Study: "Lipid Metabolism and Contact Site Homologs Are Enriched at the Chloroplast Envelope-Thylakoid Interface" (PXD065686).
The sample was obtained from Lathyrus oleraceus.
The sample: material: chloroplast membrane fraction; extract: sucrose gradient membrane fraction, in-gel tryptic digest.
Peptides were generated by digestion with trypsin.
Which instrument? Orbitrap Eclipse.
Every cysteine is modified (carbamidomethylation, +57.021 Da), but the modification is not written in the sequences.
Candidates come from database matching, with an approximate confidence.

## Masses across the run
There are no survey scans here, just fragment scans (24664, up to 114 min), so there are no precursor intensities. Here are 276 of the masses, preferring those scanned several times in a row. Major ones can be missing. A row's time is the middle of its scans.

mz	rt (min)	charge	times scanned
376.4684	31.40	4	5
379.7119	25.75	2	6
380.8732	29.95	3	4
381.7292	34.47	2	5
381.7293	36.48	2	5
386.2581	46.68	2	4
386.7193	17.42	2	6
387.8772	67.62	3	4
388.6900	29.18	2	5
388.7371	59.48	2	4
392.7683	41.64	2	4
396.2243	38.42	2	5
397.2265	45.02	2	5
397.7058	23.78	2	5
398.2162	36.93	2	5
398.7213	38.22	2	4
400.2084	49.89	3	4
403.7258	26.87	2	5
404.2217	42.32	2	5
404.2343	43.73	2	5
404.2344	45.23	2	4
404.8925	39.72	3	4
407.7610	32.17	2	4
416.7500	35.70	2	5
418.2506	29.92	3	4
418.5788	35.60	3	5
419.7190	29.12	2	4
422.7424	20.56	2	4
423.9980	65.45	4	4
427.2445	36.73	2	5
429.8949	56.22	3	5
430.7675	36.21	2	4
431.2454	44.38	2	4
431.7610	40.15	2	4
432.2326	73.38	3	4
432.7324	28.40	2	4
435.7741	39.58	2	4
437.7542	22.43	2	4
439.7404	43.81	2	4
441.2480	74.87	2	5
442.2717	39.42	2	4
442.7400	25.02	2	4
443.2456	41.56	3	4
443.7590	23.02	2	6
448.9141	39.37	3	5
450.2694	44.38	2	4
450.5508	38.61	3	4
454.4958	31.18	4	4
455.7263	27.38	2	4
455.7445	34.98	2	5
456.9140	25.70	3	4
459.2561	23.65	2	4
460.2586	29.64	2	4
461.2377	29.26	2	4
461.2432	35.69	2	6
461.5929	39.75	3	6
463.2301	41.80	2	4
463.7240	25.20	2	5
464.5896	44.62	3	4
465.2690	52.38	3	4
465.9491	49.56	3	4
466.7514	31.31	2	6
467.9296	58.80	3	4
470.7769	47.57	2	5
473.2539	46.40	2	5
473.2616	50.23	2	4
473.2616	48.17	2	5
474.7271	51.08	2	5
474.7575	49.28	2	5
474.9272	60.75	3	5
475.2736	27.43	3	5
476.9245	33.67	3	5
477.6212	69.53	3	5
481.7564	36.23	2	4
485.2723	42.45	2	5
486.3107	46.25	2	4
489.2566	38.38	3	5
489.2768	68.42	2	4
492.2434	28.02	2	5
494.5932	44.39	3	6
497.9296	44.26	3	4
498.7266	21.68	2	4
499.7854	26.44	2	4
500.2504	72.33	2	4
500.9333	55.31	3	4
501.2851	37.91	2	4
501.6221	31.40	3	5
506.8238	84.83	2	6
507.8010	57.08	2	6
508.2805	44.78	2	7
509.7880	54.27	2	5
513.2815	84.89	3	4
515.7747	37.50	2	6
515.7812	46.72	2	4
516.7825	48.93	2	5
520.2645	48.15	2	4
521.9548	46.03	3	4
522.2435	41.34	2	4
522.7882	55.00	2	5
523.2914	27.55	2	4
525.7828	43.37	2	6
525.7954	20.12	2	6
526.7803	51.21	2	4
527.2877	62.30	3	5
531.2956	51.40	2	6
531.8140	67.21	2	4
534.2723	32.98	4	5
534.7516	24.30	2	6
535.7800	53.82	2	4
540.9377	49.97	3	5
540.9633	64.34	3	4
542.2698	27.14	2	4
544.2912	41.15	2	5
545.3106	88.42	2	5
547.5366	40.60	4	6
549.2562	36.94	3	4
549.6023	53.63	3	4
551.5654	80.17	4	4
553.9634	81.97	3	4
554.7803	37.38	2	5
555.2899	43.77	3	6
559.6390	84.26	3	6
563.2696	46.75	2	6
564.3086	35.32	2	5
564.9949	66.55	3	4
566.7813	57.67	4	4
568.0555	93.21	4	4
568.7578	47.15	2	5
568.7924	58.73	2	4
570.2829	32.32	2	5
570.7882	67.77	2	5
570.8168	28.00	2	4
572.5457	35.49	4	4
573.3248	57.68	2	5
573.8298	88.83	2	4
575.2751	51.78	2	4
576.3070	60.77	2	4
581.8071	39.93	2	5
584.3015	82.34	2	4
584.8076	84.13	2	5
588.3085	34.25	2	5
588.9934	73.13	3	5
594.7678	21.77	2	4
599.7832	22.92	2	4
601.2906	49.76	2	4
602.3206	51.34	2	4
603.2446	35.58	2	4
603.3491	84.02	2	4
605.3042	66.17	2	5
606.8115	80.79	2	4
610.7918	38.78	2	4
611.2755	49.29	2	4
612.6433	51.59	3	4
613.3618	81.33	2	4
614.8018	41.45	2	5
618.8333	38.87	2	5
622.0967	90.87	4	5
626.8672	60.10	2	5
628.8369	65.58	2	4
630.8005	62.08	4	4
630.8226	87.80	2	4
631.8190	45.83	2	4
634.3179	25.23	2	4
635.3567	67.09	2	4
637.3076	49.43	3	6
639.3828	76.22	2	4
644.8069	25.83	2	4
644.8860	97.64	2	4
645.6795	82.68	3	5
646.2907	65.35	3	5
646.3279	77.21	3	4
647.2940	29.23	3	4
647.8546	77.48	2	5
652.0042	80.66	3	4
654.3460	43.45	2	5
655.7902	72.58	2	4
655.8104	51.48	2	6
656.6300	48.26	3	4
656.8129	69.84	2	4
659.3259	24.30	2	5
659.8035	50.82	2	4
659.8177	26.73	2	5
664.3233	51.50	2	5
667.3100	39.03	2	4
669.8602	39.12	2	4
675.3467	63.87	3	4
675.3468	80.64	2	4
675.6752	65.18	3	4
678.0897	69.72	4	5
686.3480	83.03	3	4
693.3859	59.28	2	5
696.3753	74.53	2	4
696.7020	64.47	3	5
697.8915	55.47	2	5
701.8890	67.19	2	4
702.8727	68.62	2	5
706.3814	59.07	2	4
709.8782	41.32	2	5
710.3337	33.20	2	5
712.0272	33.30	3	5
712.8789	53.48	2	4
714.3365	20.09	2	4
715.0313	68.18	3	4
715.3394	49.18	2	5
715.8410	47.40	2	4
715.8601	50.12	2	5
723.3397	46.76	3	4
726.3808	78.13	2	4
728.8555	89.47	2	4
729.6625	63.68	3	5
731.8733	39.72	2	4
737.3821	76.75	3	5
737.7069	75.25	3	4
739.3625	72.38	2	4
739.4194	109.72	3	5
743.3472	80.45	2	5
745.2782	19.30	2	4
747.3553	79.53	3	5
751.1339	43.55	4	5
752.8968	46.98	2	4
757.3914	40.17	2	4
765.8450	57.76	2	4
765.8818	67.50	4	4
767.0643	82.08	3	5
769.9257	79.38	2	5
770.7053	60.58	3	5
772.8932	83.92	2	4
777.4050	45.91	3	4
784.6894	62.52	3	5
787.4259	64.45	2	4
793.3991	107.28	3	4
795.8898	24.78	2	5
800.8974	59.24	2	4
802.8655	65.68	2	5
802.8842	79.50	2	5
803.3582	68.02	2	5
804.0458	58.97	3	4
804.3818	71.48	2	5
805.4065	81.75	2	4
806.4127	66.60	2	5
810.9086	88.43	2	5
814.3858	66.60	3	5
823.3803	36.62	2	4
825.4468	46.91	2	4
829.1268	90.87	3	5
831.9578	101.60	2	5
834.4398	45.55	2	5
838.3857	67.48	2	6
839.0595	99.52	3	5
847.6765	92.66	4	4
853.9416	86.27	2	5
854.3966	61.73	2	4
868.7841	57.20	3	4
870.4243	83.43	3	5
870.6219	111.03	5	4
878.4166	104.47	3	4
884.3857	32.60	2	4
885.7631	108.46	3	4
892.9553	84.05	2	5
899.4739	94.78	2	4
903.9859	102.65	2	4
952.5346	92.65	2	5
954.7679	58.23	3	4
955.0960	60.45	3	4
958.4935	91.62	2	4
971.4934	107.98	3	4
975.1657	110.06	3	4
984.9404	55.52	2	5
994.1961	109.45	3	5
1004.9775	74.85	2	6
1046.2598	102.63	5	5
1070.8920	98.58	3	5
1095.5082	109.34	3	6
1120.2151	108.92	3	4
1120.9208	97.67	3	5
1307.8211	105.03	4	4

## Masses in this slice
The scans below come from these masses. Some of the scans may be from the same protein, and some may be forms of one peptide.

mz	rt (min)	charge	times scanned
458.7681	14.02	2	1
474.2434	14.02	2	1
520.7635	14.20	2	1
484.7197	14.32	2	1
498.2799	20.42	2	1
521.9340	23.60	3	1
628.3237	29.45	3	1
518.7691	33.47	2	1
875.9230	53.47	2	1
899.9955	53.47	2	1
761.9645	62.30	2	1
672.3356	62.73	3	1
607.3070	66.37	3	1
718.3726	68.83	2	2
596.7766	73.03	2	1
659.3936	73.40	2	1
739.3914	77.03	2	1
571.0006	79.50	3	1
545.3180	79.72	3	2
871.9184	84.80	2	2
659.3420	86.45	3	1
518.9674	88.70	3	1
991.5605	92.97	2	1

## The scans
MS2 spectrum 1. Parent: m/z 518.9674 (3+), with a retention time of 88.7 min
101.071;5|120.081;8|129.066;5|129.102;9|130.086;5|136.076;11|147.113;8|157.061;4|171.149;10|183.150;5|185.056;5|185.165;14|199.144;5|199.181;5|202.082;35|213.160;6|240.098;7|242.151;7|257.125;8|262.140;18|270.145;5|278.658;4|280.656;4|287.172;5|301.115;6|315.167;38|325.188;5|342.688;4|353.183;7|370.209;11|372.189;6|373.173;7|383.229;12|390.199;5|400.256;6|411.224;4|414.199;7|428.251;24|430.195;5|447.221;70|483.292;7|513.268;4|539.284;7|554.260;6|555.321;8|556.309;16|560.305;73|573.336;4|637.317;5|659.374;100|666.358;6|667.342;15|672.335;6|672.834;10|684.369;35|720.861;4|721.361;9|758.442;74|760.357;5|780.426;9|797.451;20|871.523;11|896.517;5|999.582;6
Peptide matches:
- SNLIQQIVVIGQDK, 99%
Source protein: Acyl-activating enzyme 16 (KIW84_052949, A0A9D5AI35)
Interpreted peaks:
| m/z | ion |
|---|---|
| 101.071 | Q immonium |
| 129.102 | y1-H2O |
| 130.086 | y1-NH3 |
| 147.113 | y1 |
| 171.149 | int(VV-CO) |
| 185.056 | b2-NH3 |
| 185.165 | int(IV-CO) |
| 199.144 | int(VV) |
| 202.082 | b2 |
| 213.160 | int(IV) |
| 242.151 | int(IQ) |
| 257.125 | int(QQ) |
| 262.140 | y2 |
| 280.656 | y5^2 |
| 287.172 | a3 |
| 301.115 | int(GQD) |
| 315.167 | b3 |
| 370.209 | int(IQQ) |
| 372.189 | y3-H2O |
| 373.173 | y3-NH3 |
| 390.199 | y3 |
| 400.256 | a4 |
| 411.224 | b4-NH3 |
| 414.199 | int(IGQD) |
| 428.251 | b4 |
| 430.195 | y4-NH3 |
| 447.221 | y4 |
| 483.292 | int(LIQQ) |
| 539.284 | b5-NH3 |
| 555.321 | y10-H2O^2 |
| 556.309 | b5 |
| 560.305 | y5 |
| 659.374 | y6 |
| 666.358 | b6-H2O |
| 667.342 | b6-NH3 |
| 684.369 | b6 |
| 758.442 | y7 |
| 780.426 | b7-NH3 |
| 797.451 | b7 |
| 871.523 | y8 |
| 896.517 | b8 |
| 999.582 | y9 |

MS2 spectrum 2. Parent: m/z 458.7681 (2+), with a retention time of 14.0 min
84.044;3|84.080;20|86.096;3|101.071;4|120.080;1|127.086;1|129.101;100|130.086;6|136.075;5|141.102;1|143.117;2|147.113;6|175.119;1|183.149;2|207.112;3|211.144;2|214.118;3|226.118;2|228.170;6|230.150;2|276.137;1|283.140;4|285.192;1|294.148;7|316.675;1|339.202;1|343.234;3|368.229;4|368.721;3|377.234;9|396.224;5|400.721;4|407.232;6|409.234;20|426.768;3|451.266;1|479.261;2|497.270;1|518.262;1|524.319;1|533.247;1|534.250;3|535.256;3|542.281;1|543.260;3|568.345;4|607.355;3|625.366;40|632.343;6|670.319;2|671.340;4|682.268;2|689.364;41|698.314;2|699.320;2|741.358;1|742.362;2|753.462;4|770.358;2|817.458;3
Peptide matches:
- VKGPQLM[Oxidation]K, 99%
Source protein: Acyl-activating enzyme 16 (KIW84_052949, A0A9D5AI35)
Interpreted peaks:
| m/z | ion |
|---|---|
| 84.044 | Q-NH3 immonium |
| 84.080 | K-NH3 immonium |
| 86.096 | L/I immonium |
| 101.071 | Q immonium |
| 129.101 | y1-H2O |
| 130.086 | y1-NH3 |
| 147.113 | y1 |
| 211.144 | b2-NH3 |
| 228.170 | b2 |
| 230.150 | y2-CH4SO |
| 276.137 | y2-H2O |
| 283.140 | int(GPQ) |
| 285.192 | b3 |
| 294.148 | y2 |
| 316.675 | y5^2 |
| 339.202 | int(PQL) |
| 343.234 | y3-CH4SO |
| 377.234 | y7-CH4SO^2 |
| 396.224 | int(GPQL) |
| 400.721 | y7-NH3^2 |
| 407.232 | y3 |
| 409.234 | y7^2 |
| 426.768 | parent-CH4SO^2 |
| 518.262 | y4-NH3 |
| 568.345 | y5-CH4SO |
| 625.366 | y6-CH4SO |
| 632.343 | y5 |
| 689.364 | y6 |
| 753.462 | y7-CH4SO |
| 817.458 | y7 |

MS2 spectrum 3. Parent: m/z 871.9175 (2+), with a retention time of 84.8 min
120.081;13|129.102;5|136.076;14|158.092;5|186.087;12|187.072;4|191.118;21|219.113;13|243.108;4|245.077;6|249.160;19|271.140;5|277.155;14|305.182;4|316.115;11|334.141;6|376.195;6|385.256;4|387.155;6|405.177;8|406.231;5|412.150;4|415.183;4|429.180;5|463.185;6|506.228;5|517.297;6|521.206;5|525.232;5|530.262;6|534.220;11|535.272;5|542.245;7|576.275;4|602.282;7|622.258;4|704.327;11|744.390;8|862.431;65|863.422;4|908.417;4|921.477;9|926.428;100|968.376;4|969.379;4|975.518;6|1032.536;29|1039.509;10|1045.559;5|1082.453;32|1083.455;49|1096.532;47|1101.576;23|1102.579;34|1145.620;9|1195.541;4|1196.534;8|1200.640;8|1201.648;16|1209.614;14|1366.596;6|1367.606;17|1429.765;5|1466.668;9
Peptide matches:
- AFADEIGIPFM[Oxidation]ETSAK, 99%
Source protein: GTP-binding protein yptm2 (KIW84_042313, A0A9D4XCN5)
Interpreted peaks:
| m/z | ion |
|---|---|
| 120.081 | F immonium |
| 129.102 | y1-H2O |
| 191.118 | a2 |
| 219.113 | b2 |
| 305.182 | y3 |
| 316.115 | int(ADE) |
| 334.141 | int(FAD) |
| 405.177 | b4 |
| 406.231 | y4 |
| 415.183 | int(DEIG) |
| 463.185 | int(FADE) |
| 506.228 | a5 |
| 521.206 | int(PFM[Oxidation]E) |
| 534.220 | b5 |
| 535.272 | y5 |
| 622.258 | int(PFM[Oxidation]ET) |
| 704.327 | b7 |
| 862.431 | y8-CH4SO |
| 908.417 | y8-H2O |
| 926.428 | y8 |
| 975.518 | y9-CH4SO |
| 1032.536 | y10-CH4SO |
| 1039.509 | y9 |
| 1096.532 | y10 |
| 1145.620 | y11-CH4SO |
| 1209.614 | y11 |
Probable second peptide in the scan: NAGADLVGGEDLIEQIK (2+, m/z 871.45): b2 186.087, b3 243.108, y4 517.297, y10 1101.576, y11 1200.640

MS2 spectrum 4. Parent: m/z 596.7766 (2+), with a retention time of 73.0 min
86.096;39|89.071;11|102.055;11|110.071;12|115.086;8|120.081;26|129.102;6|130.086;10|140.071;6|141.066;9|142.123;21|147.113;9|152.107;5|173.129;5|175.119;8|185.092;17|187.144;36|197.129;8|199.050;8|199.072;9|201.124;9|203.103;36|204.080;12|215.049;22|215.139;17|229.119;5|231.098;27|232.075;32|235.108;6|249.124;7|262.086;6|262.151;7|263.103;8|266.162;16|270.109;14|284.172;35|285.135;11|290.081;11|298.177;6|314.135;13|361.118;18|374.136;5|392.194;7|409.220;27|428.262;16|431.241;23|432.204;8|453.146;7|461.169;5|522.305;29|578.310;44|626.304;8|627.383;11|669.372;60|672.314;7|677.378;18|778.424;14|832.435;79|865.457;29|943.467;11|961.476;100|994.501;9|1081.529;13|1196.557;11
Peptide matches:
- ACEYFIFSR, 99%
Source protein: Acyl-activating enzyme 16 (KIW84_052949, A0A9D5AI35)
Interpreted peaks:
| m/z | ion |
|---|---|
| 86.096 | L/I immonium |
| 102.055 | E immonium |
| 120.081 | F immonium |
| 175.119 | y1 |
| 204.080 | a2 |
| 232.075 | b2 |
| 235.108 | int(FS) |
| 262.086 | int(CE-CO) |
| 262.151 | y2 |
| 290.081 | int(CE) |
| 361.118 | b3 |
| 392.194 | y3-NH3 |
| 409.220 | y3 |
| 453.146 | int(CEY) |
| 522.305 | y4 |
| 669.372 | y5 |
| 832.435 | y6 |
| 943.467 | y7-H2O |
| 961.476 | y7 |
Probable second peptide in the scan: ITTEFDSESTVFFHK (3+, m/z 596.62): y1 147.113, b2 215.139, y2 284.172, y3 431.241, y4 578.310, y5 677.378, y6 778.424, y7 865.457, y8 994.501, y9 1081.529, y10 1196.557

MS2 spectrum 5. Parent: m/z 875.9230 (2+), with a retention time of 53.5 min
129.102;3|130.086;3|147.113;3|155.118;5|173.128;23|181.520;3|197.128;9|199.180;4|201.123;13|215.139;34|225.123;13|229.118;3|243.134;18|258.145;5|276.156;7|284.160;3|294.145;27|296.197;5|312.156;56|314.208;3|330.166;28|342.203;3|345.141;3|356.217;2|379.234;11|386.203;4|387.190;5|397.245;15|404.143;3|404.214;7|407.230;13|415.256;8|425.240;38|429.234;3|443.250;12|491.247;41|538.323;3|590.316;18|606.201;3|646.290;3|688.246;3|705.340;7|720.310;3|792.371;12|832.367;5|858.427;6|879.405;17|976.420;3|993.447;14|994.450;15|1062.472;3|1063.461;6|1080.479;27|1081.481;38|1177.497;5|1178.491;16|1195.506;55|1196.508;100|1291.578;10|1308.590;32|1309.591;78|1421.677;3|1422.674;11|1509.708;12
Peptide matches:
- ELSIIDSNSSDVSQEK, 99%
Source protein: Acyl-activating enzyme 16 (KIW84_052949, A0A9D5AI35)
Interpreted peaks:
| m/z | ion |
|---|---|
| 129.102 | y1-H2O |
| 130.086 | y1-NH3 |
| 147.113 | y1 |
| 173.128 | int(LS-CO) |
| 201.123 | int(LS) |
| 215.139 | a2 |
| 225.123 | b2-H2O |
| 229.118 | int(ID) |
| 243.134 | b2 |
| 258.145 | y2-H2O |
| 276.156 | y2 |
| 296.197 | int(LSI-H2O) |
| 312.156 | b3-H2O |
| 314.208 | int(LSI) |
| 330.166 | b3 |
| 342.203 | int(IID) |
| 345.141 | int(SQE) |
| 386.203 | y3-H2O |
| 387.190 | y3-NH3 |
| 404.143 | int(DSNS) |
| 404.214 | y3 |
| 415.256 | a4 |
| 425.240 | b4-H2O |
| 429.234 | int(SIID) |
| 443.250 | b4 |
| 491.247 | y4 |
| 538.323 | b5-H2O |
| 590.316 | y5 |
| 646.290 | y12-NH3^2 |
| 705.340 | y6 |
| 792.371 | y7 |
| 879.405 | y8 |
| 976.420 | y9-NH3 |
| 993.447 | y9 |
| 994.450 | y9 13C |
| 1062.472 | y10-H2O |
| 1063.461 | y10-NH3 |
| 1080.479 | y10 |
| 1177.497 | y11-H2O |
| 1178.491 | y11-NH3 |
| 1195.506 | y11 |
| 1308.590 | y12 |
| 1421.677 | y13 |

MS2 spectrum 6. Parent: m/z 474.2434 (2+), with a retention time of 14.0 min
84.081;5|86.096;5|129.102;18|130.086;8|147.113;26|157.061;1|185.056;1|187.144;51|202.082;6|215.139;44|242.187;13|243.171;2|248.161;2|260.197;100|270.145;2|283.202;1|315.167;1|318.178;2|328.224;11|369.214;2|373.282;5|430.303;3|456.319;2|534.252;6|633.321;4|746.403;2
Peptide matches:
- SNLVSEGNK, 99%
Source protein: Acyl-activating enzyme 16 (KIW84_052949, A0A9D5AI35)
Interpreted peaks:
| m/z | ion |
|---|---|
| 84.081 | K-NH3 immonium |
| 86.096 | L/I immonium |
| 129.102 | y1-H2O |
| 130.086 | y1-NH3 |
| 147.113 | y1 |
| 185.056 | b2-NH3 |
| 202.082 | b2 |
| 315.167 | b3 |
| 318.178 | y3 |
| 534.252 | y5 |
| 633.321 | y6 |
| 746.403 | y7 |

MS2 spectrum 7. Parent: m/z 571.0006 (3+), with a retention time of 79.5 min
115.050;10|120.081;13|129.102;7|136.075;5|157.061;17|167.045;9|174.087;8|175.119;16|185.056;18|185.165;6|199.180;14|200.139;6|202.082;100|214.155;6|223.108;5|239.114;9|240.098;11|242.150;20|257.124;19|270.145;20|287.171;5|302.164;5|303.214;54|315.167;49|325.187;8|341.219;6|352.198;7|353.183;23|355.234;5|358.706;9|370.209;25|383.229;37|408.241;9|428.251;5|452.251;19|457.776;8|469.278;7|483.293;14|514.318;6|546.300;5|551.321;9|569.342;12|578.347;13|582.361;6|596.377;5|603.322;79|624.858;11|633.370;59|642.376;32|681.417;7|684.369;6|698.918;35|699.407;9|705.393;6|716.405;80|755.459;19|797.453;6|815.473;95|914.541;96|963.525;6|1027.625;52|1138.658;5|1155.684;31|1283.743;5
Relative to scan 1, this peptide measures about 156.10 Da heavier. Recurring here: that scan's b2, b3, b4, b6 and b7. Moved by the same mass, divided by the ion's charge: that scan's y1 to 303.214 (y2 here), y3 to 546.300 (y4 here), y4 to 603.322 (y5 here), y5 to 716.405 (y6 here), y5^2 to 358.706 (y6^2 here).
Peptide matches:
- SNLIQQIVVIGQDKR, 99%
Source protein: Acyl-activating enzyme 16 (KIW84_052949, A0A9D5AI35)
Interpreted peaks:
| m/z | ion |
|---|---|
| 174.087 | a2 |
| 175.119 | y1 |
| 185.056 | b2-NH3 |
| 202.082 | b2 |
| 214.155 | int(IQ-CO) |
| 242.150 | int(IQ) |
| 257.124 | int(QQ) |
| 287.171 | a3 |
| 302.164 | y5^2 |
| 303.214 | y2 |
| 315.167 | b3 |
| 341.219 | int(NLI) |
| 355.234 | int(LIQ) |
| 358.706 | y6^2 |
| 370.209 | int(IQQ) |
| 408.241 | y7^2 |
| 428.251 | b4 |
| 457.776 | y8^2 |
| 469.278 | int(NLIQ) |
| 483.293 | int(LIQQ) |
| 514.318 | y9^2 |
| 546.300 | y4 |
| 569.342 | y10-H2O^2 |
| 578.347 | y10^2 |
| 603.322 | y5 |
| 633.370 | y11-H2O^2 |
| 642.376 | y11^2 |
| 684.369 | b6 |
| 698.918 | y12^2 |
| 716.405 | y6 |
| 755.459 | y13^2 |
| 797.453 | b7 |
| 815.473 | y7 |
| 914.541 | y8 |
| 1027.625 | y9 |
| 1138.658 | y10-NH3 |
| 1155.684 | y10 |
| 1283.743 | y11 |

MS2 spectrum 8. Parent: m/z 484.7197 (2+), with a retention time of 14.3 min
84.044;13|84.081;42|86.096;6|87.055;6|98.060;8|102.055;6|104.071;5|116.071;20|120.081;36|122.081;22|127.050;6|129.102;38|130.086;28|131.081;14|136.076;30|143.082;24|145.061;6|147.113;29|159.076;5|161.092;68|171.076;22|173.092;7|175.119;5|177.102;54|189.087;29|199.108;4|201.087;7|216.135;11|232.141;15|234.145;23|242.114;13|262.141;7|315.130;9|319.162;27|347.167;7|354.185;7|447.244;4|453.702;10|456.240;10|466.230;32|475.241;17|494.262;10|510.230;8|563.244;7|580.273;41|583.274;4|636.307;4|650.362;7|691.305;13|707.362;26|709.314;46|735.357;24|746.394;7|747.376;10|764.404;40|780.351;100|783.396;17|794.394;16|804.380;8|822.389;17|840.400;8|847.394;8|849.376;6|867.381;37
Peptide matches:
- TSAENFGDK, 99%
Source protein: Acyl-activating enzyme 16 (KIW84_052949, A0A9D5AI35)
Interpreted peaks:
| m/z | ion |
|---|---|
| 84.044 | E-H2O immonium |
| 84.081 | K-NH3 immonium |
| 87.055 | N immonium |
| 102.055 | E immonium |
| 120.081 | F immonium |
| 129.102 | y1-H2O |
| 130.086 | y1-NH3 |
| 131.081 | int(SA-CO) |
| 147.113 | y1 |
| 159.076 | int(SA) |
| 161.092 | a2 |
| 171.076 | b2-H2O |
| 173.092 | int(AE-CO) |
| 189.087 | b2 |
| 201.087 | int(AE) |
| 242.114 | b3-H2O |
| 262.141 | y2 |
| 315.130 | int(AEN) |
| 319.162 | y3 |
| 466.230 | y4 |
| 563.244 | y5-NH3 |
| 580.273 | y5 |
| 691.305 | y6-H2O |
| 709.314 | y6 |
| 780.351 | y7 |
| 849.376 | y8-H2O |
| 867.381 | y8 |

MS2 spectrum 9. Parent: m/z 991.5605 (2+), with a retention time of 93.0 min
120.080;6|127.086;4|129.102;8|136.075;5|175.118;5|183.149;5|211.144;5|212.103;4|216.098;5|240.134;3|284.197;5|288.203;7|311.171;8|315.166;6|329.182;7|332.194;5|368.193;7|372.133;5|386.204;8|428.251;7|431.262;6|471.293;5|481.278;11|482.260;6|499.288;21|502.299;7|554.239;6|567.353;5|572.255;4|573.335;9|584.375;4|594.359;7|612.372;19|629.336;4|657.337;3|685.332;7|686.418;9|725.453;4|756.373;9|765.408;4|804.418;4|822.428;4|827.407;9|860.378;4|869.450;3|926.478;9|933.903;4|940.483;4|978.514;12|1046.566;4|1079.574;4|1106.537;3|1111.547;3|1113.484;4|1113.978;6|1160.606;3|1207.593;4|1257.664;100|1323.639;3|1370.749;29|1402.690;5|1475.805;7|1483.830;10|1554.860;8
Peptide matches:
- LSQVAIIPNCSILAAVGQK, 99%
Source protein: Bifunctional aspartokinase/homoserine dehydrogenase 1 (KIW84_071920, A0A9D4ZWH6)
Interpreted peaks:
| m/z | ion |
|---|---|
| 129.102 | y1-H2O |
| 183.149 | int(IP-CO) |
| 211.144 | int(IP) |
| 212.103 | int(PN) |
| 216.098 | int(SQ) |
| 284.197 | int(VAI) |
| 311.171 | b3-H2O |
| 315.166 | y3-NH3 |
| 329.182 | b3 |
| 332.194 | y3 |
| 372.133 | int(PNC) |
| 386.204 | int(SQVA) |
| 428.251 | b4 |
| 431.262 | y4 |
| 471.293 | a5 |
| 481.278 | b5-H2O |
| 482.260 | b5-NH3 |
| 499.288 | b5 |
| 502.299 | y5 |
| 572.255 | int(PNCSI) |
| 573.335 | y6 |
| 584.375 | a6 |
| 594.359 | b6-H2O |
| 612.372 | b6 |
| 629.336 | y12^2 |
| 685.332 | int(PNCSIL) |
| 686.418 | y7 |
| 725.453 | b7 |
| 1046.566 | y10 |
| 1160.606 | y11 |
| 1257.664 | y12 |
| 1370.749 | y13 |
| 1483.830 | y14 |
| 1554.860 | y15 |

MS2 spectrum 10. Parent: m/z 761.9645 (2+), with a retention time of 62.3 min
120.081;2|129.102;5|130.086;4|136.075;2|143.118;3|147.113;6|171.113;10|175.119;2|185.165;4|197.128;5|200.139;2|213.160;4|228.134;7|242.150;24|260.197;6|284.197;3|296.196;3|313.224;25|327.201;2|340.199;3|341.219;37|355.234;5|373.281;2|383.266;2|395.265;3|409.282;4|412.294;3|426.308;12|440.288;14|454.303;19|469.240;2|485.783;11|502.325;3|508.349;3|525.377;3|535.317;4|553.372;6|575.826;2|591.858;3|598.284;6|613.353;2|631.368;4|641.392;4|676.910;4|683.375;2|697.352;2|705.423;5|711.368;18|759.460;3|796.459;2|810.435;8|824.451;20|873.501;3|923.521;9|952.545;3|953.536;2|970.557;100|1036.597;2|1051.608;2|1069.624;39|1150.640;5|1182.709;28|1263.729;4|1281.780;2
Peptide matches:
- LGAVIVPNKEEILK, 99%
Source protein: Acyl-activating enzyme 16 (KIW84_052949, A0A9D5AI35)
Interpreted peaks:
| m/z | ion |
|---|---|
| 129.102 | y1-H2O |
| 130.086 | y1-NH3 |
| 143.118 | a2 |
| 147.113 | y1 |
| 171.113 | b2 |
| 185.165 | int(VI-CO) |
| 197.128 | int(VP) |
| 213.160 | int(VI) |
| 228.134 | int(GAV) |
| 242.150 | b3 |
| 260.197 | y2 |
| 284.197 | int(AVI) |
| 313.224 | a4 |
| 340.199 | int(PNK) |
| 341.219 | b4 |
| 373.281 | y3 |
| 383.266 | int(AVIV) |
| 409.282 | int(VIVP) |
| 426.308 | a5 |
| 454.303 | b5 |
| 469.240 | int(PNKE) |
| 485.783 | y8^2 |
| 502.325 | y4 |
| 525.377 | a6 |
| 535.317 | y9^2 |
| 553.372 | b6 |
| 575.826 | b11^2 |
| 591.858 | y10^2 |
| 598.284 | int(PNKEE) |
| 613.353 | y5-H2O |
| 631.368 | y5 |
| 641.392 | y11^2 |
| 676.910 | y12^2 |
| 705.423 | y13^2 |
| 711.368 | int(PNKEEI) |
| 759.460 | y6 |
| 873.501 | y7 |
| 952.545 | y8-H2O |
| 953.536 | y8-NH3 |
| 970.557 | y8 |
| 1051.608 | y9-H2O |
| 1069.624 | y9 |
| 1150.640 | b11 |
| 1182.709 | y10 |
| 1263.729 | b12 |
| 1281.780 | y11 |

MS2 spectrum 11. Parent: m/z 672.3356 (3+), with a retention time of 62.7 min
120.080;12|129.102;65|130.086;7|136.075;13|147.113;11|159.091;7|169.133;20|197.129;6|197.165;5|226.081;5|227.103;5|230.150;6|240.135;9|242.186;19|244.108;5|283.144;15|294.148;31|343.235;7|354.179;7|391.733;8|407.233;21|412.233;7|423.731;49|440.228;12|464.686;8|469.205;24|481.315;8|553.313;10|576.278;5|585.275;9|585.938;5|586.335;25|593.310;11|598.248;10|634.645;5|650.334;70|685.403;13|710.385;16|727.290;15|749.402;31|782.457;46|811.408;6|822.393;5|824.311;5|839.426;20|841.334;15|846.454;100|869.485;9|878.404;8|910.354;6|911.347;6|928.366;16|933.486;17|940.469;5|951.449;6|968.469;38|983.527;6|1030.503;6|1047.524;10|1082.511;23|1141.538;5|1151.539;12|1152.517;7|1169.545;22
Peptide matches:
- KLPAANDEENSPVGWIM[Oxidation]K, 99%
Source protein: Methyltransferase type 11 domain-containing protein (KIW84_035182, A0A9D4Y325)
Interpreted peaks:
| m/z | ion |
|---|---|
| 129.102 | y1-H2O |
| 130.086 | y1-NH3 |
| 147.113 | y1 |
| 159.091 | W immonium |
| 197.129 | b4-NH3^2 |
| 230.150 | y2-CH4SO |
| 240.135 | int(PAA) |
| 242.186 | b2 |
| 244.108 | int(GW) |
| 294.148 | y2 |
| 343.235 | y3-CH4SO |
| 354.179 | int(PAAN) |
| 391.733 | y7-CH4SO^2 |
| 407.233 | y3 |
| 423.731 | y7^2 |
| 440.228 | int(PVGW) |
| 469.205 | int(PAAND) |
| 481.315 | b5 |
| 553.313 | int(PVGWI) |
| 585.275 | b11^2 |
| 586.335 | y5-CH4SO |
| 593.310 | y4 |
| 598.248 | int(PAANDE) |
| 650.334 | y5 |
| 685.403 | y6-CH4SO |
| 710.385 | b7 |
| 749.402 | y6 |
| 782.457 | y7-CH4SO |
| 822.393 | b8-NH3 |
| 839.426 | b8 |
| 846.454 | y7 |
| 869.485 | y8-CH4SO |
| 878.404 | y16-H2O^2 |
| 933.486 | y8 |
| 940.469 | a9 |
| 951.449 | b9-NH3 |
| 968.469 | b9 |
| 983.527 | y9-CH4SO |
| 1030.503 | y9-NH3 |
| 1047.524 | y9 |
| 1082.511 | b10 |
| 1151.539 | b11-H2O |
| 1152.517 | b11-NH3 |
| 1169.545 | b11 |

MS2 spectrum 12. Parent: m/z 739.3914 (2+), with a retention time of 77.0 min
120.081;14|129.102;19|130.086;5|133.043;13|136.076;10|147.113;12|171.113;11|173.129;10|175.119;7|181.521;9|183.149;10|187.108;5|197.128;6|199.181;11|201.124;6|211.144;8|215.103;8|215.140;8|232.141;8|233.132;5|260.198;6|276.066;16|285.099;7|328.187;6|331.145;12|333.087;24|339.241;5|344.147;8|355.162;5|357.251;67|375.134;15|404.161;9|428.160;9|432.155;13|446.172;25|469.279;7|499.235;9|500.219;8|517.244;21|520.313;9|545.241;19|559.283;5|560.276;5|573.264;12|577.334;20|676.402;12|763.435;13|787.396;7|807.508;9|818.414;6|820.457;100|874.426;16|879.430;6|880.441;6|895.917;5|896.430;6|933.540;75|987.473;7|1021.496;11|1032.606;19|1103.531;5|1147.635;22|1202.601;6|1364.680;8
Peptide matches:
- LGCDVIGSVGYPLK, 99%
Source protein: Acyl-activating enzyme 16 (KIW84_052949, A0A9D5AI35)
Interpreted peaks:
| m/z | ion |
|---|---|
| 129.102 | y1-H2O |
| 130.086 | y1-NH3 |
| 133.043 | C(cam) immonium |
| 136.076 | Y immonium |
| 147.113 | y1 |
| 171.113 | b2 |
| 183.149 | int(PL-CO) |
| 187.108 | int(SV) |
| 211.144 | int(PL) |
| 215.103 | int(DV) |
| 260.198 | y2 |
| 276.066 | int(CD) |
| 328.187 | int(DVI) |
| 331.145 | b3 |
| 333.087 | int(GCD) |
| 339.241 | y3-H2O |
| 357.251 | y3 |
| 375.134 | int(CDV) |
| 428.160 | b4-H2O |
| 432.155 | int(GCDV) |
| 446.172 | b4 |
| 517.244 | a5 |
| 520.313 | y4 |
| 545.241 | b5 |
| 577.334 | y5 |
| 676.402 | y6 |
| 763.435 | y7 |
| 820.457 | y8 |
| 933.540 | y9 |
| 1032.606 | y10 |
| 1103.531 | b11-H2O |
| 1147.635 | y11 |
| 1364.680 | y13 |

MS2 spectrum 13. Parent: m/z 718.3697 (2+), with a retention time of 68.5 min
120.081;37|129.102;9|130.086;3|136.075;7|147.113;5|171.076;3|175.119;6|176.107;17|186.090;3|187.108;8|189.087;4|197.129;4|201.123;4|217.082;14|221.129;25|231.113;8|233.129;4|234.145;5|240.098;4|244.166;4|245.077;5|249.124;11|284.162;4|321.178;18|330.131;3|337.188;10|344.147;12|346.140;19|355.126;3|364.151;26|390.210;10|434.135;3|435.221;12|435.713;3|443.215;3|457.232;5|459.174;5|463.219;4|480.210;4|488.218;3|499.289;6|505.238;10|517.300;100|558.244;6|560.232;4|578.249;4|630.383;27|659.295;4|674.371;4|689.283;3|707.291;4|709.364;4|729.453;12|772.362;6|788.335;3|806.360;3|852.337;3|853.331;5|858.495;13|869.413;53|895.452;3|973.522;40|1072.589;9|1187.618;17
Peptide matches:
- FTDVDEVIPVSSK, 99%
Source protein: GTP-binding protein Era (KIW84_042875, A0A9D5AT57)
Interpreted peaks:
| m/z | ion |
|---|---|
| 120.081 | F immonium |
| 129.102 | y1-H2O |
| 130.086 | y1-NH3 |
| 147.113 | y1 |
| 187.108 | int(VS) |
| 189.087 | int(TD-CO) |
| 197.129 | int(PV) |
| 217.082 | int(TD) |
| 221.129 | a2 |
| 231.113 | b2-H2O |
| 234.145 | y2 |
| 245.077 | int(DE) |
| 249.124 | b2 |
| 284.162 | int(PVS) |
| 321.178 | y3 |
| 330.131 | int(DVD) |
| 344.147 | int(VDE) |
| 346.140 | b3-H2O |
| 364.151 | b3 |
| 435.221 | a4 |
| 443.215 | int(VDEV) |
| 457.232 | int(DEVI) |
| 459.174 | int(DVDE) |
| 463.219 | b4 |
| 499.289 | y5-H2O |
| 517.300 | y5 |
| 560.232 | b5-H2O |
| 578.249 | b5 |
| 630.383 | y6 |
| 689.283 | b6-H2O |
| 707.291 | b6 |
| 709.364 | parent-H2O^2 |
| 729.453 | y7 |
| 806.360 | b7 |
| 858.495 | y8 |
| 973.522 | y9 |
| 1072.589 | y10 |
| 1187.618 | y11 |

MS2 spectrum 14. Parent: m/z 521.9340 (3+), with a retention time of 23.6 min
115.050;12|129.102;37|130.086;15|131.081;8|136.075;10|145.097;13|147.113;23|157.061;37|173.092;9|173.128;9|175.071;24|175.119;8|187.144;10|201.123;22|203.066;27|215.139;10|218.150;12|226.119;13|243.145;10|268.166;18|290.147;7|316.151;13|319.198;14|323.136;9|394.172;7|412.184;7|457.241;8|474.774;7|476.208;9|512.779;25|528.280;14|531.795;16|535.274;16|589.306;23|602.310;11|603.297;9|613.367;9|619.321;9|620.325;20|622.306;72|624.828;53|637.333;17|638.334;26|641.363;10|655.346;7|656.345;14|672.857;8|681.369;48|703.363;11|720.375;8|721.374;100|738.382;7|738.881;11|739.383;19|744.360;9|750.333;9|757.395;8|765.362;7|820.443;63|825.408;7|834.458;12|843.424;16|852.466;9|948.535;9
Peptide matches:
- SDLADNKVVSSETAK, 99%
Source protein: GTP-binding protein yptm2 (KIW84_042313, A0A9D4XCN5)
Interpreted peaks:
| m/z | ion |
|---|---|
| 129.102 | y1-H2O |
| 130.086 | y1-NH3 |
| 145.097 | int(TA-CO) |
| 147.113 | y1 |
| 173.092 | int(TA) |
| 175.071 | a2 |
| 201.123 | y2-NH3 |
| 203.066 | b2 |
| 218.150 | y2 |
| 243.145 | int(NK) |
| 316.151 | b3 |
| 319.198 | y3 |
| 457.241 | int(DNKV) |
| 474.774 | y9^2 |
| 531.795 | y10^2 |
| 535.274 | y5 |
| 589.306 | y11^2 |
| 622.306 | y6 |
| 624.828 | y12^2 |
| 672.857 | y13-NH3^2 |
| 681.369 | y13^2 |
| 703.363 | y7-H2O |
| 721.374 | y7 |
| 738.881 | y14^2 |
| 739.383 | y14^2 13C |
| 744.360 | b7 |
| 820.443 | y8 |
| 825.408 | b8-H2O |
| 843.424 | b8 |
| 948.535 | y9 |

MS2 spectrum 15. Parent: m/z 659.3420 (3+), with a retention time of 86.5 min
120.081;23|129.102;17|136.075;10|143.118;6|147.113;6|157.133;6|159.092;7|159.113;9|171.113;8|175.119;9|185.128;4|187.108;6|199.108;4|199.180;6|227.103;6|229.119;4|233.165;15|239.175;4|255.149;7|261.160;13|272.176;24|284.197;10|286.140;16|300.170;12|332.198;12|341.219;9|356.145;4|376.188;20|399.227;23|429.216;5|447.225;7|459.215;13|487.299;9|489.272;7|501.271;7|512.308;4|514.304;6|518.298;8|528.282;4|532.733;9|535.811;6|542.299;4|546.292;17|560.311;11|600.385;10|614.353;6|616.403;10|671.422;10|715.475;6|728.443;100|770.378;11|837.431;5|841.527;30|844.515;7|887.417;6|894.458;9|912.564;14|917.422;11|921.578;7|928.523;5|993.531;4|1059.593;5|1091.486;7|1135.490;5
Peptide matches:
- WLVADQGM[Oxidation]M[Oxidation]AIGAINVVR, 99%
Source protein: Acyl-activating enzyme 16 (KIW84_052949, A0A9D5AI35)
Interpreted peaks:
| m/z | ion |
|---|---|
| 159.092 | W immonium |
| 175.119 | y1 |
| 272.176 | a2 |
| 284.197 | int(LVA) |
| 286.140 | int(VAD) |
| 300.170 | b2 |
| 399.227 | int(LVAD) |
| 487.299 | y4 |
| 600.385 | y5 |
| 671.422 | y6 |
| 728.443 | y7 |
| 770.378 | b7 |
| 841.527 | y8 |
| 912.564 | y9 |
| 917.422 | b8 |
| 1059.593 | y10 |
| 1135.490 | b10 |

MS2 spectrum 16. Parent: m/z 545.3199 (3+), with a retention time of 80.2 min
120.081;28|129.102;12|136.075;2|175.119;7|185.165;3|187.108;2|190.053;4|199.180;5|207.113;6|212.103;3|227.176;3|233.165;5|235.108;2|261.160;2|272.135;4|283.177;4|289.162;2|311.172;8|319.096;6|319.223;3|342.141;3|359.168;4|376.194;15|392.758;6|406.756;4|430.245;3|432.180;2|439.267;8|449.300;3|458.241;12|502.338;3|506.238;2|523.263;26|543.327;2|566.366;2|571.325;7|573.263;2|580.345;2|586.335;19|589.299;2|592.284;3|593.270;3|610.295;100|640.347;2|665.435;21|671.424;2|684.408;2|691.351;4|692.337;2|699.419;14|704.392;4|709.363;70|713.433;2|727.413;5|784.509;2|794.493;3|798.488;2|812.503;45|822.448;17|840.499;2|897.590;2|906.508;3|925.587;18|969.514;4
Peptide matches:
- LLKPGGVFIVSFSNR, 99%
Source protein: Methyltransferase type 11 domain-containing protein (KIW84_035182, A0A9D4Y325)
Interpreted peaks:
| m/z | ion |
|---|---|
| 120.081 | F immonium |
| 175.119 | y1 |
| 187.108 | int(VS) |
| 199.180 | a2 |
| 207.113 | int(SF-CO) |
| 212.103 | int(PGG) |
| 227.176 | b2 |
| 233.165 | int(FI-CO) |
| 235.108 | int(SF) |
| 261.160 | int(FI) |
| 272.135 | y2-NH3 |
| 283.177 | int(KPG) |
| 289.162 | y2 |
| 311.172 | int(PGGV) |
| 359.168 | y3-NH3 |
| 376.194 | y3 |
| 406.756 | b8^2 |
| 458.241 | int(PGGVF) |
| 506.238 | y4-NH3 |
| 523.263 | y4 |
| 566.366 | b6 |
| 571.325 | int(PGGVFI) |
| 592.284 | y5-H2O |
| 593.270 | y5-NH3 |
| 610.295 | y5 |
| 640.347 | y12^2 |
| 665.435 | b7 |
| 691.351 | y6-H2O |
| 692.337 | y6-NH3 |
| 704.392 | y13^2 |
| 709.363 | y6 |
| 784.509 | a8 |
| 794.493 | b8-H2O |
| 812.503 | b8 |
| 822.448 | y7 |
| 897.590 | a9 |
| 925.587 | b9 |
| 969.514 | y8 |

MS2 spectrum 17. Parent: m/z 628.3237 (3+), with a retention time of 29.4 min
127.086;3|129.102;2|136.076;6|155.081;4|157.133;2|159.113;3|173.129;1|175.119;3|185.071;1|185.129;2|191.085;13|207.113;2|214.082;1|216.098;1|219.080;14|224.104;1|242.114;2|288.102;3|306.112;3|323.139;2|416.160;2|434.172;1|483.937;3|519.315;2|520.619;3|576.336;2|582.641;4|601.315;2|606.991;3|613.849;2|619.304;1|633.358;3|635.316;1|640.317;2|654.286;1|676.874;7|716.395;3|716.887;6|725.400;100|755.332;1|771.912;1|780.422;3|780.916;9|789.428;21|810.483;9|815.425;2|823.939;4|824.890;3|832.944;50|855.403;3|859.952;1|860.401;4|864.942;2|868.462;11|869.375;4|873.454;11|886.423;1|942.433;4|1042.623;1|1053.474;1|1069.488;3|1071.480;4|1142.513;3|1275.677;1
Peptide matches:
- M[Oxidation]ASQPSNNARPPTVQIR, 99%
Source protein: GTP-binding protein yptm2 (KIW84_042313, A0A9D4XCN5)
Interpreted peaks:
| m/z | ion |
|---|---|
| 155.081 | b2-CH4SO |
| 175.119 | y1 |
| 191.085 | a2 |
| 216.098 | int(SQ) |
| 219.080 | b2 |
| 242.114 | b3-CH4SO |
| 288.102 | b3-H2O |
| 306.112 | b3 |
| 416.160 | b4-H2O |
| 434.172 | b4 |
| 519.315 | y9^2 |
| 576.336 | y10^2 |
| 606.991 | parent-CH4SO^3 |
| 633.358 | y11^2 |
| 640.317 | int(PSNNAR) |
| 676.874 | y12^2 |
| 716.395 | y13-H2O^2 |
| 716.887 | y13-NH3^2 |
| 725.400 | y13^2 |
| 780.422 | y14-H2O^2 |
| 780.916 | y14-NH3^2 |
| 789.428 | y14^2 |
| 810.483 | y7 |
| 823.939 | y15-H2O^2 |
| 832.944 | y15^2 |
| 859.952 | y16-NH3^2 |
| 868.462 | y16^2 |

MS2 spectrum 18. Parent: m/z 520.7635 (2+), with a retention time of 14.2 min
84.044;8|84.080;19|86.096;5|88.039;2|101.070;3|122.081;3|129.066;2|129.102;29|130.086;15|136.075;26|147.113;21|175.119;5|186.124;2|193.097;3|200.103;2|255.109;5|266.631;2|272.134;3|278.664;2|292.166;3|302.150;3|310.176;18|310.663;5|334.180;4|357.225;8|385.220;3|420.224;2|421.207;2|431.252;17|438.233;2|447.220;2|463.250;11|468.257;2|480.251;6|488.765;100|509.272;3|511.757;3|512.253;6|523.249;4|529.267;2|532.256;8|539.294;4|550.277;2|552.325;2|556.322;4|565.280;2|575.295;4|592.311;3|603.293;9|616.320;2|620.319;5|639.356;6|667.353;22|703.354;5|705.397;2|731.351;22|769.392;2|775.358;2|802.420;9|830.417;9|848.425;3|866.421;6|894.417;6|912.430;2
Peptide matches:
- DRIM[Oxidation]AQYK, 99%
Source protein: Acyl-activating enzyme 16 (KIW84_052949, A0A9D5AI35)
Interpreted peaks:
| m/z | ion |
|---|---|
| 84.044 | Q-NH3 immonium |
| 84.080 | K-NH3 immonium |
| 86.096 | L/I immonium |
| 88.039 | a1 |
| 101.070 | Q immonium |
| 129.102 | y1-H2O |
| 130.086 | y1-NH3 |
| 136.075 | Y immonium |
| 147.113 | y1 |
| 255.109 | b2-NH3 |
| 266.631 | b4^2 |
| 272.134 | b2 |
| 292.166 | y2-H2O |
| 302.150 | b5^2 |
| 310.176 | y2 |
| 357.225 | a3 |
| 385.220 | b3 |
| 420.224 | y3-H2O |
| 421.207 | y3-NH3 |
| 431.252 | y7-CH4SO^2 |
| 438.233 | y3 |
| 463.250 | y7^2 |
| 468.257 | b4-CH4SO |
| 488.765 | parent-CH4SO^2 |
| 509.272 | y4 |
| 511.757 | parent-H2O^2 |
| 512.253 | parent-NH3^2 |
| 532.256 | b4 |
| 539.294 | b5-CH4SO |
| 575.295 | a5 |
| 592.311 | y5-CH4SO |
| 603.293 | b5 |
| 667.353 | b6-CH4SO |
| 703.354 | a6 |
| 705.397 | y6-CH4SO |
| 731.351 | b6 |
| 769.392 | y6 |
| 830.417 | b7-CH4SO |
| 866.421 | a7 |
| 894.417 | b7 |

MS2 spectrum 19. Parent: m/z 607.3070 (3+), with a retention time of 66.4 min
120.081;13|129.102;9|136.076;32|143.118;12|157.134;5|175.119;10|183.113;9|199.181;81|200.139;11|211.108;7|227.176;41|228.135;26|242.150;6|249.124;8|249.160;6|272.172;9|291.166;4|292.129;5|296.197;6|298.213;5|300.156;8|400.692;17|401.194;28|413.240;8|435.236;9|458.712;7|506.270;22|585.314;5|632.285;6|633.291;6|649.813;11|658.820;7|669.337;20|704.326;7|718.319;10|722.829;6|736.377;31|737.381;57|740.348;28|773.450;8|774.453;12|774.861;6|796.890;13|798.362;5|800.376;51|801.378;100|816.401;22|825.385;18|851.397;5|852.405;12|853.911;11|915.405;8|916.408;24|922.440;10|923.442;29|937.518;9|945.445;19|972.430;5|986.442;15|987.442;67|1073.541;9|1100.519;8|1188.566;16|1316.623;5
Peptide matches:
- LNIYQDKEFYAYPR, 99%
Source protein: Methyltransferase type 11 domain-containing protein (KIW84_035182, A0A9D4Y325)
Interpreted peaks:
| m/z | ion |
|---|---|
| 120.081 | F immonium |
| 136.076 | Y immonium |
| 175.119 | y1 |
| 200.139 | a2 |
| 211.108 | b2-NH3 |
| 228.135 | b2 |
| 272.172 | y2 |
| 435.236 | y3 |
| 506.270 | y4 |
| 649.813 | y10-H2O^2 |
| 658.820 | y10^2 |
| 669.337 | y5 |
| 740.348 | y11^2 |
| 774.861 | b12^2 |
| 796.890 | y12^2 |
| 816.401 | y6 |
| 853.911 | y13^2 |
| 945.445 | y7 |
| 1073.541 | y8 |
| 1188.566 | y9 |
| 1316.623 | y10 |
Probable second peptide in the scan: LLADPAFM[Oxidation]YR (2+, m/z 606.81): b2 227.176, b3 298.213, b4 413.240, y4 632.285, y6 800.376, y7 915.405, y8 986.442

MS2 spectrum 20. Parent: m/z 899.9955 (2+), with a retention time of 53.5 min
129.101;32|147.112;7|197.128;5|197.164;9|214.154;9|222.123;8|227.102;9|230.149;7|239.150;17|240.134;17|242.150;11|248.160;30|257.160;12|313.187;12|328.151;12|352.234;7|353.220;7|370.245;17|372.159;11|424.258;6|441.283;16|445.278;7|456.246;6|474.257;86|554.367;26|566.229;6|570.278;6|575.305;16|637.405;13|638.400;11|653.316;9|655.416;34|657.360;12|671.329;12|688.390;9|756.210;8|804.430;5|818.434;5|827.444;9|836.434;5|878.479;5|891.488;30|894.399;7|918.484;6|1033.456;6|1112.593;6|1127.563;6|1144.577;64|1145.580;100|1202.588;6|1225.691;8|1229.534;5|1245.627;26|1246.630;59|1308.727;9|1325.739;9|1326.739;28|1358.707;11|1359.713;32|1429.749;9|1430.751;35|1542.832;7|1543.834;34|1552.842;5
Peptide matches:
- KQLALTPETELTPETK, 99%
Source protein: Acyl carrier protein (KIW84_071016, A0A9D4ZVC3)
Interpreted peaks:
| m/z | ion |
|---|---|
| 129.101 | y1-H2O |
| 147.112 | y1 |
| 214.154 | int(QL-CO) |
| 227.102 | int(PE) |
| 230.149 | y2-H2O |
| 239.150 | b2-H2O |
| 240.134 | b2-NH3 |
| 242.150 | int(QL) |
| 248.160 | y2 |
| 257.160 | b2 |
| 313.187 | int(QLA) |
| 328.151 | int(TPE) |
| 352.234 | b3-H2O |
| 353.220 | b3-NH3 |
| 370.245 | b3 |
| 424.258 | b4-NH3 |
| 441.283 | b4 |
| 456.246 | y4-H2O |
| 474.257 | y4 |
| 554.367 | b5 |
| 570.278 | int(PETEL) |
| 575.305 | y5 |
| 637.405 | b6-H2O |
| 655.416 | b6 |
| 671.329 | int(PETELT) |
| 688.390 | y6 |
| 818.434 | b15-NH3^2 |
| 891.488 | parent-NH3^2 |
| 918.484 | y8 |
| 1144.577 | y10 |
| 1245.627 | y11 |
| 1325.739 | b12 |
| 1358.707 | y12 |
| 1429.749 | y13 |
| 1542.832 | y14 |

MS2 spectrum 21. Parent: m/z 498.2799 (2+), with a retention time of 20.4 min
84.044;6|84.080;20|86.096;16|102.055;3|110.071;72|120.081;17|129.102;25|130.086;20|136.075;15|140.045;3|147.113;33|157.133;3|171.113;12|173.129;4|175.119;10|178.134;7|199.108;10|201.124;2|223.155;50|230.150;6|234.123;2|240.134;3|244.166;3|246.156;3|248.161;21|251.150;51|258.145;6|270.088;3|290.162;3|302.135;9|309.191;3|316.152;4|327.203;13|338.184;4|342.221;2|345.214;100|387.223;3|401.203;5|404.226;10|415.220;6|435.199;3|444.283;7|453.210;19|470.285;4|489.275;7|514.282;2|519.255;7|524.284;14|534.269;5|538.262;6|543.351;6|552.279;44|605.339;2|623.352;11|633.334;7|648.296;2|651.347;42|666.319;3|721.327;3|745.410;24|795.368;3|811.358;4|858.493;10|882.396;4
Peptide matches:
- HLSDVVPTK, 99%
Source protein: Acyl-activating enzyme 16 (KIW84_052949, A0A9D5AI35)
Interpreted peaks:
| m/z | ion |
|---|---|
| 84.080 | K-NH3 immonium |
| 86.096 | L/I immonium |
| 110.071 | H immonium |
| 129.102 | y1-H2O |
| 130.086 | y1-NH3 |
| 147.113 | y1 |
| 171.113 | int(PT-CO) |
| 173.129 | int(LS-CO) |
| 199.108 | int(PT) |
| 201.124 | int(LS) |
| 223.155 | a2 |
| 230.150 | y2-H2O |
| 248.161 | y2 |
| 251.150 | b2 |
| 302.135 | int(SDV) |
| 316.152 | int(LSD) |
| 327.203 | y3-H2O |
| 338.184 | b3 |
| 345.214 | y3 |
| 401.203 | int(SDVV) |
| 415.220 | int(LSDV) |
| 435.199 | b4-H2O |
| 444.283 | y4 |
| 453.210 | b4 |
| 489.275 | parent-H2O^2 |
| 524.284 | a5 |
| 534.269 | b5-H2O |
| 543.351 | y5 |
| 552.279 | b5 |
| 623.352 | a6 |
| 633.334 | b6-H2O |
| 651.347 | b6 |
| 745.410 | y7 |
| 858.493 | y8 |

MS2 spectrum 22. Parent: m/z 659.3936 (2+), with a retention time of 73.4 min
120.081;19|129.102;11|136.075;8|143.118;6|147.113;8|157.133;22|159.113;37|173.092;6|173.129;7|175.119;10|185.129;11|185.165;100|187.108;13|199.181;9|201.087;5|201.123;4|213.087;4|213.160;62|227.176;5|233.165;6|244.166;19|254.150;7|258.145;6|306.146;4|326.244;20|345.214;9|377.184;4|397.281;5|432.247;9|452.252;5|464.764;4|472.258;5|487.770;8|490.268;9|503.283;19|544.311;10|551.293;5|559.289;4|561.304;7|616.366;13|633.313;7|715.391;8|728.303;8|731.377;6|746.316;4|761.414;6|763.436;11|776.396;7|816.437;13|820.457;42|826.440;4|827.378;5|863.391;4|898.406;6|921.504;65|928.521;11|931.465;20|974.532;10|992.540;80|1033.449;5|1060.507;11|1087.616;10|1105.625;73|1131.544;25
Peptide matches:
- VIIATGFIASTPK, 99%
Source protein: Bifunctional aspartokinase/homoserine dehydrogenase 1 (KIW84_071920, A0A9D4ZWH6)
Interpreted peaks:
| m/z | ion |
|---|---|
| 120.081 | F immonium |
| 129.102 | y1-H2O |
| 147.113 | y1 |
| 157.133 | int(IA-CO) |
| 173.092 | int(AT) |
| 185.129 | int(IA) |
| 185.165 | a2 |
| 199.181 | int(II-CO) |
| 213.160 | b2 |
| 227.176 | int(II) |
| 244.166 | y2 |
| 306.146 | int(TGF) |
| 326.244 | b3 |
| 345.214 | y3 |
| 377.184 | int(ATGF) |
| 397.281 | b4 |
| 432.247 | y4 |
| 452.252 | y9-H2O^2 |
| 487.770 | y10-H2O^2 |
| 503.283 | y5 |
| 544.311 | y11-H2O^2 |
| 616.366 | y6 |
| 763.436 | y7 |
| 820.457 | y8 |
| 921.504 | y9 |
| 974.532 | y10-H2O |
| 992.540 | y10 |
| 1087.616 | y11-H2O |
| 1105.625 | y11 |

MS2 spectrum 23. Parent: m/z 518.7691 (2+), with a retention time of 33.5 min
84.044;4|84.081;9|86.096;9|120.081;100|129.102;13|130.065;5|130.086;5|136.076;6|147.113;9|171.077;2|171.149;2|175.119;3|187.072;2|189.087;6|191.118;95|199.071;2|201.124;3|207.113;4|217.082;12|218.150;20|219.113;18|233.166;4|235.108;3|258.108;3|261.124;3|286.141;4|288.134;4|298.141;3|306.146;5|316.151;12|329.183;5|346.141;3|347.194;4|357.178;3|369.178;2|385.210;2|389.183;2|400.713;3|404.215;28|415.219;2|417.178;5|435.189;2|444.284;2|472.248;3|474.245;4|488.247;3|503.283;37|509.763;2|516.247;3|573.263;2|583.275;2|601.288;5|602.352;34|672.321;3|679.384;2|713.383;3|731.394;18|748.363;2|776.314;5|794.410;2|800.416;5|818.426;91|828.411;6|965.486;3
Peptide matches:
- AFSEVVGEAK, 99%
Source protein: Bifunctional aspartokinase/homoserine dehydrogenase 1 (KIW84_071920, A0A9D4ZWH6)
Interpreted peaks:
| m/z | ion |
|---|---|
| 84.044 | E-H2O immonium |
| 84.081 | K-NH3 immonium |
| 120.081 | F immonium |
| 129.102 | y1-H2O |
| 130.086 | y1-NH3 |
| 147.113 | y1 |
| 187.072 | int(GE) |
| 189.087 | int(SE-CO) |
| 191.118 | a2 |
| 199.071 | int(SE-H2O) |
| 201.124 | y2-NH3 |
| 207.113 | int(FS-CO) |
| 217.082 | int(SE) |
| 218.150 | y2 |
| 219.113 | b2 |
| 235.108 | int(FS) |
| 258.108 | int(GEA) |
| 286.141 | int(VGE) |
| 288.134 | b3-H2O |
| 298.141 | int(SEV-H2O) |
| 306.146 | b3 |
| 316.151 | int(SEV) |
| 329.183 | y3-H2O |
| 347.194 | y3 |
| 357.178 | int(VGEA) |
| 385.210 | int(EVVG) |
| 400.713 | y8-H2O^2 |
| 404.215 | y4 |
| 415.219 | int(SEVV) |
| 417.178 | b4-H2O |
| 435.189 | b4 |
| 474.245 | y9-H2O^2 |
| 503.283 | y5 |
| 509.763 | parent-H2O^2 |
| 516.247 | b5-H2O |
| 602.352 | y6 |
| 713.383 | y7-H2O |
| 731.394 | y7 |
| 800.416 | y8-H2O |
| 818.426 | y8 |

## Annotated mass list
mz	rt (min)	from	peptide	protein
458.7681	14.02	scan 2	VKGPQLM[Oxidation]K	Acyl-activating enzyme 16 (A0A9D5AI35)
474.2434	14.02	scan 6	SNLVSEGNK	Acyl-activating enzyme 16 (A0A9D5AI35)
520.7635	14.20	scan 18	DRIM[Oxidation]AQYK	Acyl-activating enzyme 16 (A0A9D5AI35)
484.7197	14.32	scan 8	TSAENFGDK	Acyl-activating enzyme 16 (A0A9D5AI35)
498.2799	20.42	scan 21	HLSDVVPTK	Acyl-activating enzyme 16 (A0A9D5AI35)
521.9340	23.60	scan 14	SDLADNKVVSSETAK	GTP-binding protein yptm2 (A0A9D4XCN5)
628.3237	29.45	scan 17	M[Oxidation]ASQPSNNARPPTVQIR	GTP-binding protein yptm2 (A0A9D4XCN5)
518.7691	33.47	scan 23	AFSEVVGEAK	Bifunctional aspartokinase/homoserine dehydrogenase 1 (A0A9D4ZWH6)
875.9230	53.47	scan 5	ELSIIDSNSSDVSQEK	Acyl-activating enzyme 16 (A0A9D5AI35)
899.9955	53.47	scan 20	KQLALTPETELTPETK	Acyl carrier protein (A0A9D4ZVC3)
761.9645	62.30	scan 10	LGAVIVPNKEEILK	Acyl-activating enzyme 16 (A0A9D5AI35)
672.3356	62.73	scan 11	KLPAANDEENSPVGWIM[Oxidation]K	Methyltransferase type 11 domain-containing protein (A0A9D4Y325)
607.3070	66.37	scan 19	LNIYQDKEFYAYPR	Methyltransferase type 11 domain-containing protein (A0A9D4Y325)
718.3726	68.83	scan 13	FTDVDEVIPVSSK	GTP-binding protein Era (A0A9D5AT57)
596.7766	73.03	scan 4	ACEYFIFSR	Acyl-activating enzyme 16 (A0A9D5AI35)
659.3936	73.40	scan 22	VIIATGFIASTPK	Bifunctional aspartokinase/homoserine dehydrogenase 1 (A0A9D4ZWH6)
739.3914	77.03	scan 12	LGCDVIGSVGYPLK	Acyl-activating enzyme 16 (A0A9D5AI35)
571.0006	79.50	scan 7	SNLIQQIVVIGQDKR	Acyl-activating enzyme 16 (A0A9D5AI35)
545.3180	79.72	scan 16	LLKPGGVFIVSFSNR	Methyltransferase type 11 domain-containing protein (A0A9D4Y325)
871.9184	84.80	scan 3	AFADEIGIPFM[Oxidation]ETSAK	GTP-binding protein yptm2 (A0A9D4XCN5)
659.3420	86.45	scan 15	WLVADQGM[Oxidation]M[Oxidation]AIGAINVVR	Acyl-activating enzyme 16 (A0A9D5AI35)
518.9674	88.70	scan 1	SNLIQQIVVIGQDK	Acyl-activating enzyme 16 (A0A9D5AI35)
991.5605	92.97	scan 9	LSQVAIIPNCSILAAVGQK	Bifunctional aspartokinase/homoserine dehydrogenase 1 (A0A9D4ZWH6)

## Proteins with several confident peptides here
- Scans 1, 2, 4, 5, 6, 7, 8, 10, 12, 15, 18 and 21: 12 peptides of Acyl-activating enzyme 16 (KIW84_052949, A0A9D5AI35). These scans cover residues 84-92, 143-160, 213-221, 291-299, 317-325, 491-504, 529-536, 609-623, 625-638, 642-657 and 703-710 of its 738 residues.
- Scans 3, 14 and 17: 3 peptides of GTP-binding protein yptm2 (KIW84_042313, A0A9D4XCN5). These scans cover residues 181-211 and 231-247 of its 260 residues.
- Scans 9, 22 and 23: 3 peptides of Bifunctional aspartokinase/homoserine dehydrogenase 1 (KIW84_071920, A0A9D4ZWH6). These scans cover residues 269-281, 479-497 and 746-755 of its 916 residues.
- Scans 11, 16 and 19: 3 peptides of Methyltransferase type 11 domain-containing protein (KIW84_035182, A0A9D4Y325). These scans cover residues 54-67, 176-190 and 230-247 of its 273 residues.